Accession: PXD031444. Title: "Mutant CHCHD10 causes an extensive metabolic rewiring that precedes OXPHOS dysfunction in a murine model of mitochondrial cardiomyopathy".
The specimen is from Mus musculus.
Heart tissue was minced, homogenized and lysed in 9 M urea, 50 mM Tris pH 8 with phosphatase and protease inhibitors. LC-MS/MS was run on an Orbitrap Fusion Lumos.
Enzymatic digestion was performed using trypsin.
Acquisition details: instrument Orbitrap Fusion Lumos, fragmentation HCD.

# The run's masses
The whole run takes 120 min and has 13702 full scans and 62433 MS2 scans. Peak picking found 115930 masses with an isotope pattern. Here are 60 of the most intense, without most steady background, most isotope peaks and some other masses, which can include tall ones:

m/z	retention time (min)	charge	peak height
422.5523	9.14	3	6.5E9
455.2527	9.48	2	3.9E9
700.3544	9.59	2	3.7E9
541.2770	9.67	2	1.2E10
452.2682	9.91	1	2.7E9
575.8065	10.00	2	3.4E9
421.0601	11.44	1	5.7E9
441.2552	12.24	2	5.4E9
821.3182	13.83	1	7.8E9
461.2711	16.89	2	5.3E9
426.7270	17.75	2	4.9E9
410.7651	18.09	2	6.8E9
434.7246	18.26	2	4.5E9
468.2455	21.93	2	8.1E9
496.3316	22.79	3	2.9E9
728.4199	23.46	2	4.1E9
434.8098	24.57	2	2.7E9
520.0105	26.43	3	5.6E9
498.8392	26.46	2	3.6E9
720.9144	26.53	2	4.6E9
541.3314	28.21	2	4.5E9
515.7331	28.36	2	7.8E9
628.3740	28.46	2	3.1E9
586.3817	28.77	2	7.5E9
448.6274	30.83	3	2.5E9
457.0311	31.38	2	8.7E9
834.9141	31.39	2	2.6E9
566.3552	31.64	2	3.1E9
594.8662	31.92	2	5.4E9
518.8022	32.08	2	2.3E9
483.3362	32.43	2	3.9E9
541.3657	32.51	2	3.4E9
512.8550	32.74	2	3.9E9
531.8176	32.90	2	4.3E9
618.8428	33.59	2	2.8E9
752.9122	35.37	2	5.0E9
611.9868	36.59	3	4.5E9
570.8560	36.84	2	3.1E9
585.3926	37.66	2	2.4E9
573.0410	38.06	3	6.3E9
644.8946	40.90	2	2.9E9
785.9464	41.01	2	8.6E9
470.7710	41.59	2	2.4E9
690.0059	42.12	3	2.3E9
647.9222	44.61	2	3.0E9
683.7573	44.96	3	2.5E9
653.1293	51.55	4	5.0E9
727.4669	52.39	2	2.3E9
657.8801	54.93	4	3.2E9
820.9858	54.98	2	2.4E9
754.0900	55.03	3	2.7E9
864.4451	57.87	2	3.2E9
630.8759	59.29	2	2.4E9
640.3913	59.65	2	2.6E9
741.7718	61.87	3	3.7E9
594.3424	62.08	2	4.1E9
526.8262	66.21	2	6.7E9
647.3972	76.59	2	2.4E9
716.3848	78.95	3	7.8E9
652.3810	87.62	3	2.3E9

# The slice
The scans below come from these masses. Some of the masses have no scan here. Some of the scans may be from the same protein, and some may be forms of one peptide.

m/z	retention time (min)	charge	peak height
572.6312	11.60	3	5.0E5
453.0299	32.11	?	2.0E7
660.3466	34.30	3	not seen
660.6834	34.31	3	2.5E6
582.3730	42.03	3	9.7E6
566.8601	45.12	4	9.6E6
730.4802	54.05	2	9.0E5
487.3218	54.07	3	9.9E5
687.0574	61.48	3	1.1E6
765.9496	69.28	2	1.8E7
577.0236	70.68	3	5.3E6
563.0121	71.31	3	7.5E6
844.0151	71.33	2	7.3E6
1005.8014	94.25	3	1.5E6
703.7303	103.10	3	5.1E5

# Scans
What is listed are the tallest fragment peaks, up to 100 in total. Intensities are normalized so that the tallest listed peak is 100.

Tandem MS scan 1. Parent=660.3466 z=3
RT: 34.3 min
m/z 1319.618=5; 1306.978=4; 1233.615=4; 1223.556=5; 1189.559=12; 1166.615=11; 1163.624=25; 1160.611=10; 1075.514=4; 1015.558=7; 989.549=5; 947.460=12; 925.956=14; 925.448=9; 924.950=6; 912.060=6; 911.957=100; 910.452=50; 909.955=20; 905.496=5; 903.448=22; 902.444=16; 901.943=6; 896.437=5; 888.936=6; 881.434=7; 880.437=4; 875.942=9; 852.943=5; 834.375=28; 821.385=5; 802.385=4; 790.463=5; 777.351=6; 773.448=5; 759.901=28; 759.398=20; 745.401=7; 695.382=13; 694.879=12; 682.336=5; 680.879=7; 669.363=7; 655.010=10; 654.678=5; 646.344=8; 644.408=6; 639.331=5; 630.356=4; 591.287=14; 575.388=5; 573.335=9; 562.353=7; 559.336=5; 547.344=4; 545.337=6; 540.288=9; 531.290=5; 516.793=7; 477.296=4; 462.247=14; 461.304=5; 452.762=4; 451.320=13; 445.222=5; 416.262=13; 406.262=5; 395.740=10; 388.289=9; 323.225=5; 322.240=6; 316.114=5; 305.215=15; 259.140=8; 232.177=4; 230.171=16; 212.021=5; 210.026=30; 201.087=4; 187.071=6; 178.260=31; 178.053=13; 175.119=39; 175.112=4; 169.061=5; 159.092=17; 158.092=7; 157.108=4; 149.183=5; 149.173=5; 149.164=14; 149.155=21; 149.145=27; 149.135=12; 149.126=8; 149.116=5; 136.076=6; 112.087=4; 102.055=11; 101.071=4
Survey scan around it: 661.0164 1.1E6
Putative peptide: [+304.2071]-TRVEGGQLGGEEWTR, 0.99
Source protein: SHC-transforming protein 1 (Shc1, P98083)
Identified fragments:
imm(Q) 101.071
imm(E) 102.055
imm(R-NH3) 112.087
y_1-H2O+ 157.108
y_1-NH3+ 158.092
imm(W) 159.092
y_1+ 175.119
y_2-NH3+ 259.140
intact tag 305.215
internal GEE 316.114
b_4++ 395.740
b_1+ 406.262
y_3-NH3+ 445.222
b_6++ 452.762
y_3+ 462.247
b_7++ 516.793
b_2-NH3+ 545.337
b_8++ 573.335
y_4+ 591.287
b_10++ 630.356
b_3-NH3+ 644.408
p-NH3+++ 654.678
p-NH3+++ 13C 655.010
b_11++ 694.879
b_11++ 13C 695.382
b_12++ 759.398
b_12++ 13C 759.901
b_4-NH3+ 773.448
y_6+ 777.351
y_7+ 834.375
y_8+ 947.460
b_7-NH3+ 1015.558
y_9+ 1075.514
y_11+ 1189.559

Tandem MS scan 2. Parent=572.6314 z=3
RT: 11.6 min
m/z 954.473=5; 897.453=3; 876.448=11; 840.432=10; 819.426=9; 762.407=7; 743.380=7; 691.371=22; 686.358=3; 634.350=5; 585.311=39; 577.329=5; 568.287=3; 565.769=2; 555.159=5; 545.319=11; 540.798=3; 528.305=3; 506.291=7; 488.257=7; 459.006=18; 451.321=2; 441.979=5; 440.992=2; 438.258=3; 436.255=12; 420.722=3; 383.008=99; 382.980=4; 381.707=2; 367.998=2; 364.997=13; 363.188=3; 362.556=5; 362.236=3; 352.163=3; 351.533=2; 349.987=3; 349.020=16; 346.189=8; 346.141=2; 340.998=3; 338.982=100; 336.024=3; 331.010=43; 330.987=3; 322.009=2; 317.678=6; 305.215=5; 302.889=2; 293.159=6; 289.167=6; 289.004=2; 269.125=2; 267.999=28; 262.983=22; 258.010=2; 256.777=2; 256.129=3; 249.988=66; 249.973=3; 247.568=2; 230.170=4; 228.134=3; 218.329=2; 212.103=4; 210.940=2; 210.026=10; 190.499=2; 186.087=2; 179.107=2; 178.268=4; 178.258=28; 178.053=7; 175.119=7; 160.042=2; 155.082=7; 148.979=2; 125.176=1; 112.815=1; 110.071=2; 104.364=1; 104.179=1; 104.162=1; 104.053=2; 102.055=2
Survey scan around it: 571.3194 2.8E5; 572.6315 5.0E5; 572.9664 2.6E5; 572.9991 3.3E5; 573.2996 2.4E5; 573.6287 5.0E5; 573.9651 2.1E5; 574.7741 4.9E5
Putative peptide: [+304.2071]-GSGAGGAGGPGTPGGAQR, 0.99
Source protein: Ras-interacting protein 1 (Rasip1, Q3U0S6)
Identified fragments:
y_1+ 175.119
internal GAG 186.087
internal GGP 212.103
internal PGT 256.129
internal GGPG 269.125
y_6++ 293.159
intact tag 305.215
b_1+ 362.236
y_8-H2O++ 363.188
y_9++ 420.722
y_5+ 488.257
b_3+ 506.291
y_6-NH3+ 568.287
b_4+ 577.329
y_6+ 585.311
b_5+ 634.350
y_7+ 686.358
b_6+ 691.371
y_8+ 743.380
b_7+ 762.407
b_8+ 819.426
y_9+ 840.432
b_9+ 876.448
y_10+ 897.453
y_11+ 954.473

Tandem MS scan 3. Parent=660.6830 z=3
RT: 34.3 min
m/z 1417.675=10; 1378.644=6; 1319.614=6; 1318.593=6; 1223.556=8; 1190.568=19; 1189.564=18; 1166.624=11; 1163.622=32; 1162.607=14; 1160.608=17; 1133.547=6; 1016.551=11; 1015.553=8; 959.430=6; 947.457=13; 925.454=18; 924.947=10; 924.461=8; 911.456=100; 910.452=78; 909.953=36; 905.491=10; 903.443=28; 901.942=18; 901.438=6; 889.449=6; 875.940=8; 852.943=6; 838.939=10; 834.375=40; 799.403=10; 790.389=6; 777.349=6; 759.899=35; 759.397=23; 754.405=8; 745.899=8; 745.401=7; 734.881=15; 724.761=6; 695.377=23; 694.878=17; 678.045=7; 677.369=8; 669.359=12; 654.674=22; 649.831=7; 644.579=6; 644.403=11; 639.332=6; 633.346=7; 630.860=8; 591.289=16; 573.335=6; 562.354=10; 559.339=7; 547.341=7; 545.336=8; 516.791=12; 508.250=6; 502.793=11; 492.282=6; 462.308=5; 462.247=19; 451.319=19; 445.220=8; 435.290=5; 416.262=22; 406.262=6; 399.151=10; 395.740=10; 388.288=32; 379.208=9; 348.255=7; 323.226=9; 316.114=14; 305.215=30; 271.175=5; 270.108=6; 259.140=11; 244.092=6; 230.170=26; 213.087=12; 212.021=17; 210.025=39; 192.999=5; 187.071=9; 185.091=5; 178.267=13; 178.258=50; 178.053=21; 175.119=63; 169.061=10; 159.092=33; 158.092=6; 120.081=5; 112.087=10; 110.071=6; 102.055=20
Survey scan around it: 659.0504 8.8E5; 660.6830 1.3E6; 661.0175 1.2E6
Putative peptide: [+304.2071]-TRVEGGQLGGEEWTR as its M+1 isotope, 0.99
Source protein: SHC-transforming protein 1 (Shc1, P98083)
Identified fragments:
imm(E) 102.055
imm(R-NH3) 112.087
y_1-NH3+ 158.092
imm(W) 159.092
y_1+ 175.119
internal EGG 244.092
y_2-NH3+ 259.140
intact tag 305.215
internal GEE 316.114
b_4++ 395.740
b_1+ 406.262
y_3-NH3+ 445.220
y_3+ 462.247
b_7++ 516.791
b_2-NH3+ 545.336
b_8++ 573.335
y_4+ 591.289
b_3-NH3+ 644.403
p-NH3+++ 654.674
b_11++ 694.878
b_11++ 13C 695.377
b_12++ 759.397
b_12++ 13C 759.899
y_6+ 777.349
y_7+ 834.375
y_8+ 947.457
b_7-NH3+ 1015.553
b_7-NH3+ 13C 1016.551
y_11+ 1189.564
y_11+ 13C 1190.568
y_12+ 1318.593
y_13+ 1417.675

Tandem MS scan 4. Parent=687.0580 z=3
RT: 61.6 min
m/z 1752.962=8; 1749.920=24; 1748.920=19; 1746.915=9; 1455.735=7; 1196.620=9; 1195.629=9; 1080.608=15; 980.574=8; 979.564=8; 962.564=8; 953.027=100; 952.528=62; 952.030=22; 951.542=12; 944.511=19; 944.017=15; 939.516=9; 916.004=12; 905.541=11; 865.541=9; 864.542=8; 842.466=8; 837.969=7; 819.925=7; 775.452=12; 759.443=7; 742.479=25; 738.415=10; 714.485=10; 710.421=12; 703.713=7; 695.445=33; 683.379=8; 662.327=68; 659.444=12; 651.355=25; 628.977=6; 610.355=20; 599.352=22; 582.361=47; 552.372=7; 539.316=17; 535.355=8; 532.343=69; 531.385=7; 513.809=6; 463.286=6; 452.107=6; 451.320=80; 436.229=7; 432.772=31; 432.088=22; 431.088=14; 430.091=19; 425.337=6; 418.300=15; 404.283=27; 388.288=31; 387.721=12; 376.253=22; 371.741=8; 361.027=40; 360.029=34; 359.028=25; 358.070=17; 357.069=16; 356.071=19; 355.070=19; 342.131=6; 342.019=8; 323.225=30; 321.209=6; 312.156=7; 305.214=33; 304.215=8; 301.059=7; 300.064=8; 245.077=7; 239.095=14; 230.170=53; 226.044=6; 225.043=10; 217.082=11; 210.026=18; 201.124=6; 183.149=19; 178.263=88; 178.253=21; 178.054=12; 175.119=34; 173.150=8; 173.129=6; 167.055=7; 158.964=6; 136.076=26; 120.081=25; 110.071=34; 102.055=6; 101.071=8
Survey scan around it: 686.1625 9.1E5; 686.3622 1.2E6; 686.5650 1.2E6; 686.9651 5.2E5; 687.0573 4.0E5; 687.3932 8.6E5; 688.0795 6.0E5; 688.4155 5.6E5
Putative peptide: [+304.2071]-AYAQQLTDWAK[+304.2071]R, 0.90
Source protein: Protein kinase C and casein kinase substrate in neurons protein 1 (Pacsin1, Q61644)
Identified fragments:
imm(Q) 101.071
imm(Y) 136.076
y_1+ 175.119
y_2++ 304.215
intact tag 305.214
b_1+ 376.253
y_4++ 432.772
b_2+ 539.316
a_3+ 582.361
b_3+ 610.355
a_4+ 710.421
b_4+ 738.415
y_11++ 842.466
y_4+ 864.542
y_4+ 13C 865.541
b_6+ 979.564
b_6+ 13C 980.574
b_7+ 1080.608
b_8+ 1195.629

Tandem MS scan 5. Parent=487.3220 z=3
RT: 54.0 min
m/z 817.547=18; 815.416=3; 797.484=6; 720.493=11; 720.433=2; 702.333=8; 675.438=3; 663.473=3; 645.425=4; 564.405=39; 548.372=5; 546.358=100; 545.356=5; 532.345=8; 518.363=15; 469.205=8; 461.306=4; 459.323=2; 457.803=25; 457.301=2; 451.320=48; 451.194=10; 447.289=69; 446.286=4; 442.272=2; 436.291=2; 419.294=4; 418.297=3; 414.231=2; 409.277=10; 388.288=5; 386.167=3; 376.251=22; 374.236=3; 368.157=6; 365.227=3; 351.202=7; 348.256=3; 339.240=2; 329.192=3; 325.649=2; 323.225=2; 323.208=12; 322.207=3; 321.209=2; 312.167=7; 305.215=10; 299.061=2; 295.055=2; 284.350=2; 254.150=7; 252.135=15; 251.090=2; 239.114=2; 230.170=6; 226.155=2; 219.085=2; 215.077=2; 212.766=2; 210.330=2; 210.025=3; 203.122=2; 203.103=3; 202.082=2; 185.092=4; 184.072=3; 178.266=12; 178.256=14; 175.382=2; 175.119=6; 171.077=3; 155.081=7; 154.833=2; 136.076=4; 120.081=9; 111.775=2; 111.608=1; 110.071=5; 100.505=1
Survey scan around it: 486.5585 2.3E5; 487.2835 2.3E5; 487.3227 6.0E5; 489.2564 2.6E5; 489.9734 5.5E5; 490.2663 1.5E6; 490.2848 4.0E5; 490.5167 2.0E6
Putative peptide: [+304.2071]-AAVPPGVLK[+304.2071], 0.99
Source protein: Ras-interacting protein 1 (Rasip1, Q3U0S6)
Identified fragments:
internal PG 155.081
internal PPG 252.135
internal PGV 254.150
intact tag 305.215
a_1+ 348.256
internal VPPG 351.202
b_1+ 376.251
y_5++ 409.277
a_2+ 419.294
b_2+ 447.289
y_1+ 451.320
y_6++ 457.803
a_3+ 518.363
b_3+ 546.358
y_2+ 564.405
y_3+ 663.473
y_4+ 720.493
b_6+ 797.484
y_5+ 817.547
Further peaks fit a co-eluting peptide: [+304.2071]-GVALIFNHER (3+), giving y_1+ 175.119, b_2+ 461.306, b_3+ 532.345, b_4+ 645.425, y_5+ 702.333, y_6+ 815.416

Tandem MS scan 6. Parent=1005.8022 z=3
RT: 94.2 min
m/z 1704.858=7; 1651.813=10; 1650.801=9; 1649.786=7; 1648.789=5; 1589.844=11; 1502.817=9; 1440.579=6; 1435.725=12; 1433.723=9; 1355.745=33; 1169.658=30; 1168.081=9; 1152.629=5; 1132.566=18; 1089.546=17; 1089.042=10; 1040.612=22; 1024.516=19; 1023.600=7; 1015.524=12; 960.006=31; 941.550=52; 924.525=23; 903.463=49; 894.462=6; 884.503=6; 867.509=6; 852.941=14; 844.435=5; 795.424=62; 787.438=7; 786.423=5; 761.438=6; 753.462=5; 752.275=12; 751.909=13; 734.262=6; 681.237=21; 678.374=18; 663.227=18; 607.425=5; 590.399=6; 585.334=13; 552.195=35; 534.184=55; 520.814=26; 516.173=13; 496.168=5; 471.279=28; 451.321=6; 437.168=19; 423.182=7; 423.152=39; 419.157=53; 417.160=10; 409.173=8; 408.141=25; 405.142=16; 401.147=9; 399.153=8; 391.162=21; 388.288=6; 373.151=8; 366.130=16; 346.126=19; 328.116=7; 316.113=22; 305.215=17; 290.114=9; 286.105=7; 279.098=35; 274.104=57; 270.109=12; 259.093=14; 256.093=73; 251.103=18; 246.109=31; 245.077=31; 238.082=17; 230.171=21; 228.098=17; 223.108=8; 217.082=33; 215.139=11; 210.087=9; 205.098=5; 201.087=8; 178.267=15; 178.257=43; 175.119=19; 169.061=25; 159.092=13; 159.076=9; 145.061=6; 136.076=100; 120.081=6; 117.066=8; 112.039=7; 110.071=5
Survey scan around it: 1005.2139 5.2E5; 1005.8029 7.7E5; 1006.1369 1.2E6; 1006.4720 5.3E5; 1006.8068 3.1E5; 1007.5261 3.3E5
Putative peptide: [+42.0106]-SGSYDEASEEITDSFWEVGNYK[+304.2071]R, 0.99
Source protein: Protein kinase C and casein kinase substrate in neurons protein 1 (Pacsin1, Q61644)
Identified fragments:
internal GS-CO 117.066
imm(F) 120.081
imm(Y) 136.076
internal GS 145.061
a_2+ 159.076
imm(W) 159.092
b_2-H2O+ 169.061
y_1+ 175.119
internal EA 201.087
internal IT 215.139
internal SE 217.082
internal SY-CO 223.108
internal DE 245.077
a_3+ 246.109
internal SY 251.103
b_3-H2O+ 256.093
internal EE 259.093
b_3+ 274.104
internal YD 279.098
intact tag 305.215
internal DEA 316.113
internal SEE-H2O 328.116
internal SEE 346.126
internal SYD 366.130
internal YDE 408.141
a_4+ 409.173
internal EASE 417.160
b_4-H2O+ 419.157
internal GSYD 423.152
b_4+ 437.168
y_5++ 471.279
y_6++ 520.814
b_5-H2O+ 534.184
b_5+ 552.195
y_7++ 585.334
y_2-NH3+ 590.399
y_2+ 607.425
b_6-H2O+ 663.227
y_8++ 678.374
b_6+ 681.237
b_7-H2O+ 734.262
y_9++ 751.909
b_7+ 752.275
y_3-NH3+ 753.462
y_10-H2O++ 786.423
y_10++ 795.424
y_11++ 852.941
y_4-NH3+ 867.509
y_12-H2O++ 894.462
y_12++ 903.463
y_5-NH3+ 924.525
y_5+ 941.550
y_13++ 960.006
y_14-H2O++ 1015.524
y_6-NH3+ 1023.600
y_6+ 1040.612
y_15++ 1089.042
y_15++ 13C 1089.546
y_16++ 1132.566
y_7-NH3+ 1152.629
y_17++ 1168.081
y_7+ 1169.658
y_8+ 1355.745
y_9+ 1502.817
y_10+ 1589.844
y_11+ 1704.858

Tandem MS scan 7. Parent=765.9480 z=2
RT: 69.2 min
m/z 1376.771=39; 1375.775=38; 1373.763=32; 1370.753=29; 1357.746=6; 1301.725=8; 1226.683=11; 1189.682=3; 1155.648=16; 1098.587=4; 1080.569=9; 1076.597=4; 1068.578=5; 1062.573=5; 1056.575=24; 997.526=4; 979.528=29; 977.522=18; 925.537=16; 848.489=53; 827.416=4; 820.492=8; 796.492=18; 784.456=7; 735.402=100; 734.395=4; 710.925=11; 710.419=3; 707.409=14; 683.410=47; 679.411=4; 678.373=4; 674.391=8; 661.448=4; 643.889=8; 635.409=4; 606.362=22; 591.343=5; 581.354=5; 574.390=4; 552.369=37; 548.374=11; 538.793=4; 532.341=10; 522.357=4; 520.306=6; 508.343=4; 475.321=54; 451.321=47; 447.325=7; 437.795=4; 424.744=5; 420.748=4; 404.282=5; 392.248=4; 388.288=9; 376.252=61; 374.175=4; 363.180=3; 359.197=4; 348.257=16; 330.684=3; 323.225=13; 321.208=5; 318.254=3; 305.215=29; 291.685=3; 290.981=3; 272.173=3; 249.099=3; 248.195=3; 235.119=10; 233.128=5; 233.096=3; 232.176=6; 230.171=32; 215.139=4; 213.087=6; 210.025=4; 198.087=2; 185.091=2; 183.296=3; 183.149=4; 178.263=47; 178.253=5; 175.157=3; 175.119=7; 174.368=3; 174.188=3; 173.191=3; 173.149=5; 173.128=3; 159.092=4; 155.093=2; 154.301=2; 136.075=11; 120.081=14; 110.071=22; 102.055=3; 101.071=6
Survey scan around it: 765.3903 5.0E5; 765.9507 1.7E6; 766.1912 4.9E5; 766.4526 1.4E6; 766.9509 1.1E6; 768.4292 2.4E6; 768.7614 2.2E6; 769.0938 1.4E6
Putative peptide: [+304.2071]-AVMEIMTK[+304.2071], 0.99
Source protein: Endophilin-A1 (Sh3gl2, Q62420)
Identified fragments:
imm(E) 102.055
internal MT 233.096
intact tag 305.215
a_1+ 348.257
internal MEI 374.175
b_1+ 376.252
a_2+ 447.325
y_1+ 451.321
b_2+ 475.321
y_2+ 552.369
b_3+ 606.362
y_3+ 683.410
a_4+ 707.409
b_4+ 735.402
y_4+ 796.492
a_5+ 820.492
b_5+ 848.489
y_5+ 925.537
b_6+ 979.528
y_6+ 1056.575
b_7-H2O+ 1062.573
b_7+ 1080.569
y_7+ 1155.648

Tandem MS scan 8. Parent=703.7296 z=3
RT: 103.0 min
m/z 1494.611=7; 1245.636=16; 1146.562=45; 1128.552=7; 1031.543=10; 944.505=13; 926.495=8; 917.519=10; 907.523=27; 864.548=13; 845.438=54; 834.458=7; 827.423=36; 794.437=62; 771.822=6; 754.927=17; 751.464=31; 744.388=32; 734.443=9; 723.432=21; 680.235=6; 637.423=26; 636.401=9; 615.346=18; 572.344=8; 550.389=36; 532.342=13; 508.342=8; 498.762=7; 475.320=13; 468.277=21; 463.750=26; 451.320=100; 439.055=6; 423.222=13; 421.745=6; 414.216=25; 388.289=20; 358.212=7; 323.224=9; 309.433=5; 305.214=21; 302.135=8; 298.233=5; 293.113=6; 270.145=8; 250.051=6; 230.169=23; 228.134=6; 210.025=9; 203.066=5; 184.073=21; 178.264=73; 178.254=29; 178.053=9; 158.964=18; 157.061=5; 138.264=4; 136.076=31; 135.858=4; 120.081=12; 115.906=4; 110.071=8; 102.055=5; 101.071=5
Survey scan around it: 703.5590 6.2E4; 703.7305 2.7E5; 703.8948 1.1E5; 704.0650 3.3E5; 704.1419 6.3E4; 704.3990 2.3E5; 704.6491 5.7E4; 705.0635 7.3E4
Putative peptide: [+304.2071]-YFETVSDVLNSVK[+304.2071], 0.99
Source protein: Conserved oligomeric Golgi complex subunit 2 (Cog2, Q921L5)
Identified fragments:
imm(E) 102.055
imm(F) 120.081
imm(Y) 136.076
internal SD 203.066
internal LN 228.134
internal VSD 302.135
intact tag 305.214
y_1+ 451.320
b_1+ 468.277
y_2+ 550.389
b_2+ 615.346
y_3+ 637.423
y_4-NH3+ 734.443
b_3+ 744.388
y_4+ 751.464
b_4-H2O+ 827.423
b_4+ 845.438
y_5+ 864.548
b_5-H2O+ 926.495
b_5+ 944.505
b_6+ 1031.543
b_7-H2O+ 1128.552
b_7+ 1146.562
b_8+ 1245.636
Further peaks fit a co-eluting peptide: [+304.2071]-GLGFDIYEGQITALLGHSGAGK[+304.2071] (4+), giving b_2+ 475.320, y_2+ 508.342, b_3+ 532.342, y_4+ 636.401, y_5+ 723.432, b_5+ 794.437, b_6+ 907.523, y_7+ 917.519

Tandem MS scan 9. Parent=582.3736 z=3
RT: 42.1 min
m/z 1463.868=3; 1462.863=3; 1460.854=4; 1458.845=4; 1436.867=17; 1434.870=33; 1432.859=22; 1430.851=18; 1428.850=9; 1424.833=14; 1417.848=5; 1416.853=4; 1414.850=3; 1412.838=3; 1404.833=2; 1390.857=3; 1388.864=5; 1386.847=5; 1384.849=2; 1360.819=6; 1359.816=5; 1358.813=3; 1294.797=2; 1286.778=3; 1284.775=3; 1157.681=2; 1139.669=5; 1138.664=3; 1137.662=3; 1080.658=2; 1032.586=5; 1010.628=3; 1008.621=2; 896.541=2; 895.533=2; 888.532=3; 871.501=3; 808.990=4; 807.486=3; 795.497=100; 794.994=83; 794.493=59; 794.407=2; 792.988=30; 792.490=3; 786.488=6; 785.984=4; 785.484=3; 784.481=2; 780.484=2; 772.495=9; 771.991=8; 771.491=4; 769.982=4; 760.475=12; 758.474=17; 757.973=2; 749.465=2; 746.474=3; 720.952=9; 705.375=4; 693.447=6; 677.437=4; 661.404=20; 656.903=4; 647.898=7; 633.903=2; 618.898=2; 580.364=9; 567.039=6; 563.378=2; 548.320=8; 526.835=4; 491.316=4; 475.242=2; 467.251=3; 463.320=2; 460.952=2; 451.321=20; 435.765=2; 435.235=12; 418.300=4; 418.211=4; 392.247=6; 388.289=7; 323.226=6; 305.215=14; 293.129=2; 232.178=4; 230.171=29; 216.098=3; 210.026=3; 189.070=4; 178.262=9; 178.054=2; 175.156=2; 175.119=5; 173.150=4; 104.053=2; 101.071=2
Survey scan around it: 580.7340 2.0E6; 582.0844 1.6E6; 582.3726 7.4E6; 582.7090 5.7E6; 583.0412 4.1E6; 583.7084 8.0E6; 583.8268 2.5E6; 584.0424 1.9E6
Putative peptide: [+304.2071]-SVEK[+304.2071]IEK[+304.2071], 0.90
Source protein: Conserved oligomeric Golgi complex subunit 2 (Cog2, Q921L5)
Identified fragments:
intact tag 305.215
b_1+ 392.247
y_1+ 451.321
a_2+ 463.320
b_2+ 491.316
b_4++ 526.835
y_4++ 563.378
y_2+ 580.364
y_5-H2O++ 618.898
b_6++ 647.898
y_6++ 677.437
y_3+ 693.447
b_6+ 1294.797

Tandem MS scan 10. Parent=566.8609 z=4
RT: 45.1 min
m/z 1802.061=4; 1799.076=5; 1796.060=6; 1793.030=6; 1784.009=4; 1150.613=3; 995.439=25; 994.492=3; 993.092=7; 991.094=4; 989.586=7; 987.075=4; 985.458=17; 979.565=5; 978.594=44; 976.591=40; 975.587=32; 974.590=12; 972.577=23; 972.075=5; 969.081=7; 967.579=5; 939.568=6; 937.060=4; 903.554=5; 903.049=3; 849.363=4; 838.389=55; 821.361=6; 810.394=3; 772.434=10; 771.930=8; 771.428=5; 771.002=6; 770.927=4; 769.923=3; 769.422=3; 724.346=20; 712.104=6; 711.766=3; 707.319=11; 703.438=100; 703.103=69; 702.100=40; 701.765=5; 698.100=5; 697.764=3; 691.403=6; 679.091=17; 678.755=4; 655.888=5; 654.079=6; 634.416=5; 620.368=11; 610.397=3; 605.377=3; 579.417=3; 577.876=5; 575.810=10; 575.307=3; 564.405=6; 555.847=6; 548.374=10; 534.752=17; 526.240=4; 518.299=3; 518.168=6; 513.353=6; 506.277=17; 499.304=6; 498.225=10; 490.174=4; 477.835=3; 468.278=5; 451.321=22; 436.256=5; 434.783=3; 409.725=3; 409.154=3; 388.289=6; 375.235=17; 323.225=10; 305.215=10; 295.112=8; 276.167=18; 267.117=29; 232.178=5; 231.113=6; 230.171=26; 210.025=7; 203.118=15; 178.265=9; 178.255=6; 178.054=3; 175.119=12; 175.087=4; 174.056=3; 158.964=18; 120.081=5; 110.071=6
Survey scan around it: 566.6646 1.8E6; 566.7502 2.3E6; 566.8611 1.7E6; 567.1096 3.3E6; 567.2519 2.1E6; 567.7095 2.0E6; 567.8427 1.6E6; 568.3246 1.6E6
Putative peptide: [+304.2071]-MK[+304.2071]ELEAAK[+304.2071]K[+304.2071], 0.90
Source protein: Protein kinase C and casein kinase substrate in neurons protein 1 (Pacsin1, Q61644)
Identified fragments:
intact tag 305.215
b_2++ 434.783
b_1+ 436.256
y_1+ 451.321
y_3++ 477.835
b_3++ 499.304
y_4++ 513.353
b_4++ 555.847
y_5++ 577.876
b_8+++ 605.377
y_8+++ 610.397
b_5++ 620.368
y_6++ 634.416
b_6++ 655.888
b_7++ 691.403

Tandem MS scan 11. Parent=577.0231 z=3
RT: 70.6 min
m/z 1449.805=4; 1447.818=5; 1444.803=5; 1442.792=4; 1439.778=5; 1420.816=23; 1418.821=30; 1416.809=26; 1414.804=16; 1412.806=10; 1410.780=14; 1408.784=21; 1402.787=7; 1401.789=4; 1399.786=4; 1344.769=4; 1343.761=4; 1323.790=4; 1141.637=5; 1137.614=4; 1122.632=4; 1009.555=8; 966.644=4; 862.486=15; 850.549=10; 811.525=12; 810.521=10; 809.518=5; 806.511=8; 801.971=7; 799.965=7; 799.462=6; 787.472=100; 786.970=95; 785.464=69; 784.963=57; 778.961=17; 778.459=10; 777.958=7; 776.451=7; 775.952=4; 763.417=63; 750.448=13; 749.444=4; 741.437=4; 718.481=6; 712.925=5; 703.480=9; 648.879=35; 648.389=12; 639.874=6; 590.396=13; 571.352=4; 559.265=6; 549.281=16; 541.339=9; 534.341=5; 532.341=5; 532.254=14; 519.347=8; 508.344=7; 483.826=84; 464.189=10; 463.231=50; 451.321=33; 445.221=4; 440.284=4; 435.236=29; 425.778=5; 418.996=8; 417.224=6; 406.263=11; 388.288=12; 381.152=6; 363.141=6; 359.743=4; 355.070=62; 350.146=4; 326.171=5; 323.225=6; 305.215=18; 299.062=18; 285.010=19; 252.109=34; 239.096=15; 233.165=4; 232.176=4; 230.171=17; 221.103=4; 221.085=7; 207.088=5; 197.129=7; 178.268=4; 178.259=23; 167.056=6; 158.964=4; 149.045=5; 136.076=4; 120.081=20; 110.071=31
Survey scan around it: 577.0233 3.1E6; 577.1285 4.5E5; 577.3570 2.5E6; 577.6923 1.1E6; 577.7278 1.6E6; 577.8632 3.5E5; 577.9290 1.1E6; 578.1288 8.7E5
Putative peptide: [+304.2071]-TLEDVFLRK[+304.2071], 0.99
Source protein: Small ribosomal subunit protein uS3m (Mrps24, Q9CQV5)
Identified fragments:
imm(F) 120.081
intact tag 305.215
b_1+ 406.263
y_4-NH3++ 425.778
y_1+ 451.321
y_5++ 483.826
b_2+ 519.347
y_6++ 541.339
p-NH3+++ 571.352
y_2-NH3+ 590.396
b_8++ 639.874
b_3+ 648.389
y_3-NH3+ 703.480
b_4+ 763.417
y_4-NH3+ 850.549
b_5+ 862.486
y_5+ 966.644
b_6+ 1009.555
b_7+ 1122.632
y_8+ 1323.790

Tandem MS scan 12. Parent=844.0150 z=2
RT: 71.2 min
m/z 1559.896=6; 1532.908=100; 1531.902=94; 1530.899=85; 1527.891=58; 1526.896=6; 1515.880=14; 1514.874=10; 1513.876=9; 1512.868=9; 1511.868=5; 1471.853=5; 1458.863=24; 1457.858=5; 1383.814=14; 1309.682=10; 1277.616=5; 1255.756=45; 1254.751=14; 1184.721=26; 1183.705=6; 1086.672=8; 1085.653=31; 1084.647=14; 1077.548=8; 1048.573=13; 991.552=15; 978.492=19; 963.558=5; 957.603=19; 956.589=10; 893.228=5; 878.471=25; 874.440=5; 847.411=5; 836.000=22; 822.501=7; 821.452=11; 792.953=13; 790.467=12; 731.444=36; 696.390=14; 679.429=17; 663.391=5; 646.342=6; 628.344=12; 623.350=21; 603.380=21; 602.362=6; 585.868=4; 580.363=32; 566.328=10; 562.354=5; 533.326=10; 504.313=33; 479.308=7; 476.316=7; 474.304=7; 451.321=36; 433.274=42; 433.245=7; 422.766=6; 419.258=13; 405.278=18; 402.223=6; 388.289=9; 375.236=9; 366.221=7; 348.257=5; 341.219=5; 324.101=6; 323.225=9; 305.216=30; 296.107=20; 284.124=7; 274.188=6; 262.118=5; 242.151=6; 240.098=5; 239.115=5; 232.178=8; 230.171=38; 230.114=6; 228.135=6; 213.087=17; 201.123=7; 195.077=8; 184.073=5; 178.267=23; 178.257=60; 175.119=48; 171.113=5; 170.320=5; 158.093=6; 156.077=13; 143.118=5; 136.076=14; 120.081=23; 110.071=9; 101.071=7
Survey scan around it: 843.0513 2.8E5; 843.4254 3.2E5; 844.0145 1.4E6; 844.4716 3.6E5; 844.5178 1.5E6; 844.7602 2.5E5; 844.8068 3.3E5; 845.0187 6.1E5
Putative peptide: [+304.2071]-QAVQILQQVTVR, 0.99
Source protein: Endophilin-A1 (Sh3gl2, Q62420)
Identified fragments:
imm(Q) 101.071
y_1-NH3+ 158.093
y_1+ 175.119
y_2+ 274.188
intact tag 305.216
internal VQI 341.219
y_3+ 375.236
a_1+ 405.278
b_1+ 433.274
y_4+ 474.304
a_2+ 476.316
b_2+ 504.313
y_5+ 602.362
b_3+ 603.380
b_4+ 731.444
y_8+ 956.589
b_6+ 957.603
y_9+ 1084.647
y_11+ 1254.751

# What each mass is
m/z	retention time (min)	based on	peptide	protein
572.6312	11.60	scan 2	[+304.2071]-GSGAGGAGGPGTPGGAQR	Rasip1
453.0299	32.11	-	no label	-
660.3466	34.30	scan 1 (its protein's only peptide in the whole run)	[+304.2071]-TRVEGGQLGGEEWTR	Shc1 (rests on one peptide)
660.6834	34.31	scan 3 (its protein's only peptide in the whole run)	[+304.2071]-TRVEGGQLGGEEWTR as its M+1 isotope	Shc1 (rests on one peptide)
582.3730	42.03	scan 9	[+304.2071]-SVEK[+304.2071]IEK[+304.2071]	Cog2
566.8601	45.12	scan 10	[+304.2071]-MK[+304.2071]ELEAAK[+304.2071]K[+304.2071]	Pacsin1
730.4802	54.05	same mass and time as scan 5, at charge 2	[+304.2071]-AAVPPGVLK[+304.2071]	Rasip1
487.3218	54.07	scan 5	[+304.2071]-AAVPPGVLK[+304.2071]	Rasip1
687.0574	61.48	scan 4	[+304.2071]-AYAQQLTDWAK[+304.2071]R	Pacsin1
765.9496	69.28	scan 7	[+304.2071]-AVMEIMTK[+304.2071]	Sh3gl2
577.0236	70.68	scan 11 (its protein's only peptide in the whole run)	[+304.2071]-TLEDVFLRK[+304.2071]	Mrps24 (rests on one peptide)
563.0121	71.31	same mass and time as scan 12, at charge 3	[+304.2071]-QAVQILQQVTVR	Sh3gl2
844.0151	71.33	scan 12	[+304.2071]-QAVQILQQVTVR	Sh3gl2
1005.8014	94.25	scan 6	[+42.0106]-SGSYDEASEEITDSFWEVGNYK[+304.2071]R	Pacsin1
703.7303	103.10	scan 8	[+304.2071]-YFETVSDVLNSVK[+304.2071]	Cog2

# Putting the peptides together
- Scans 2 and 5: 2 peptides of Ras-interacting protein 1 (Rasip1, Q3U0S6). These scans cover residues 97-114 and 138-146 of its 961 residues.
- Scans 4, 6 and 10: 3 peptides of Protein kinase C and casein kinase substrate in neurons protein 1 (Pacsin1, Q61644). These scans cover residues 2-24, 52-63 and 147-155 of its 441 residues.
- Scans 7 and 12: 2 peptides of Endophilin-A1 (Sh3gl2, Q62420). These scans cover residues 46-53 and 228-239 of its 352 residues.
- Scans 8 and 9: 2 peptides of Conserved oligomeric Golgi complex subunit 2 (Cog2, Q921L5). These scans cover residues 139-145 and 638-650 of its 731 residues.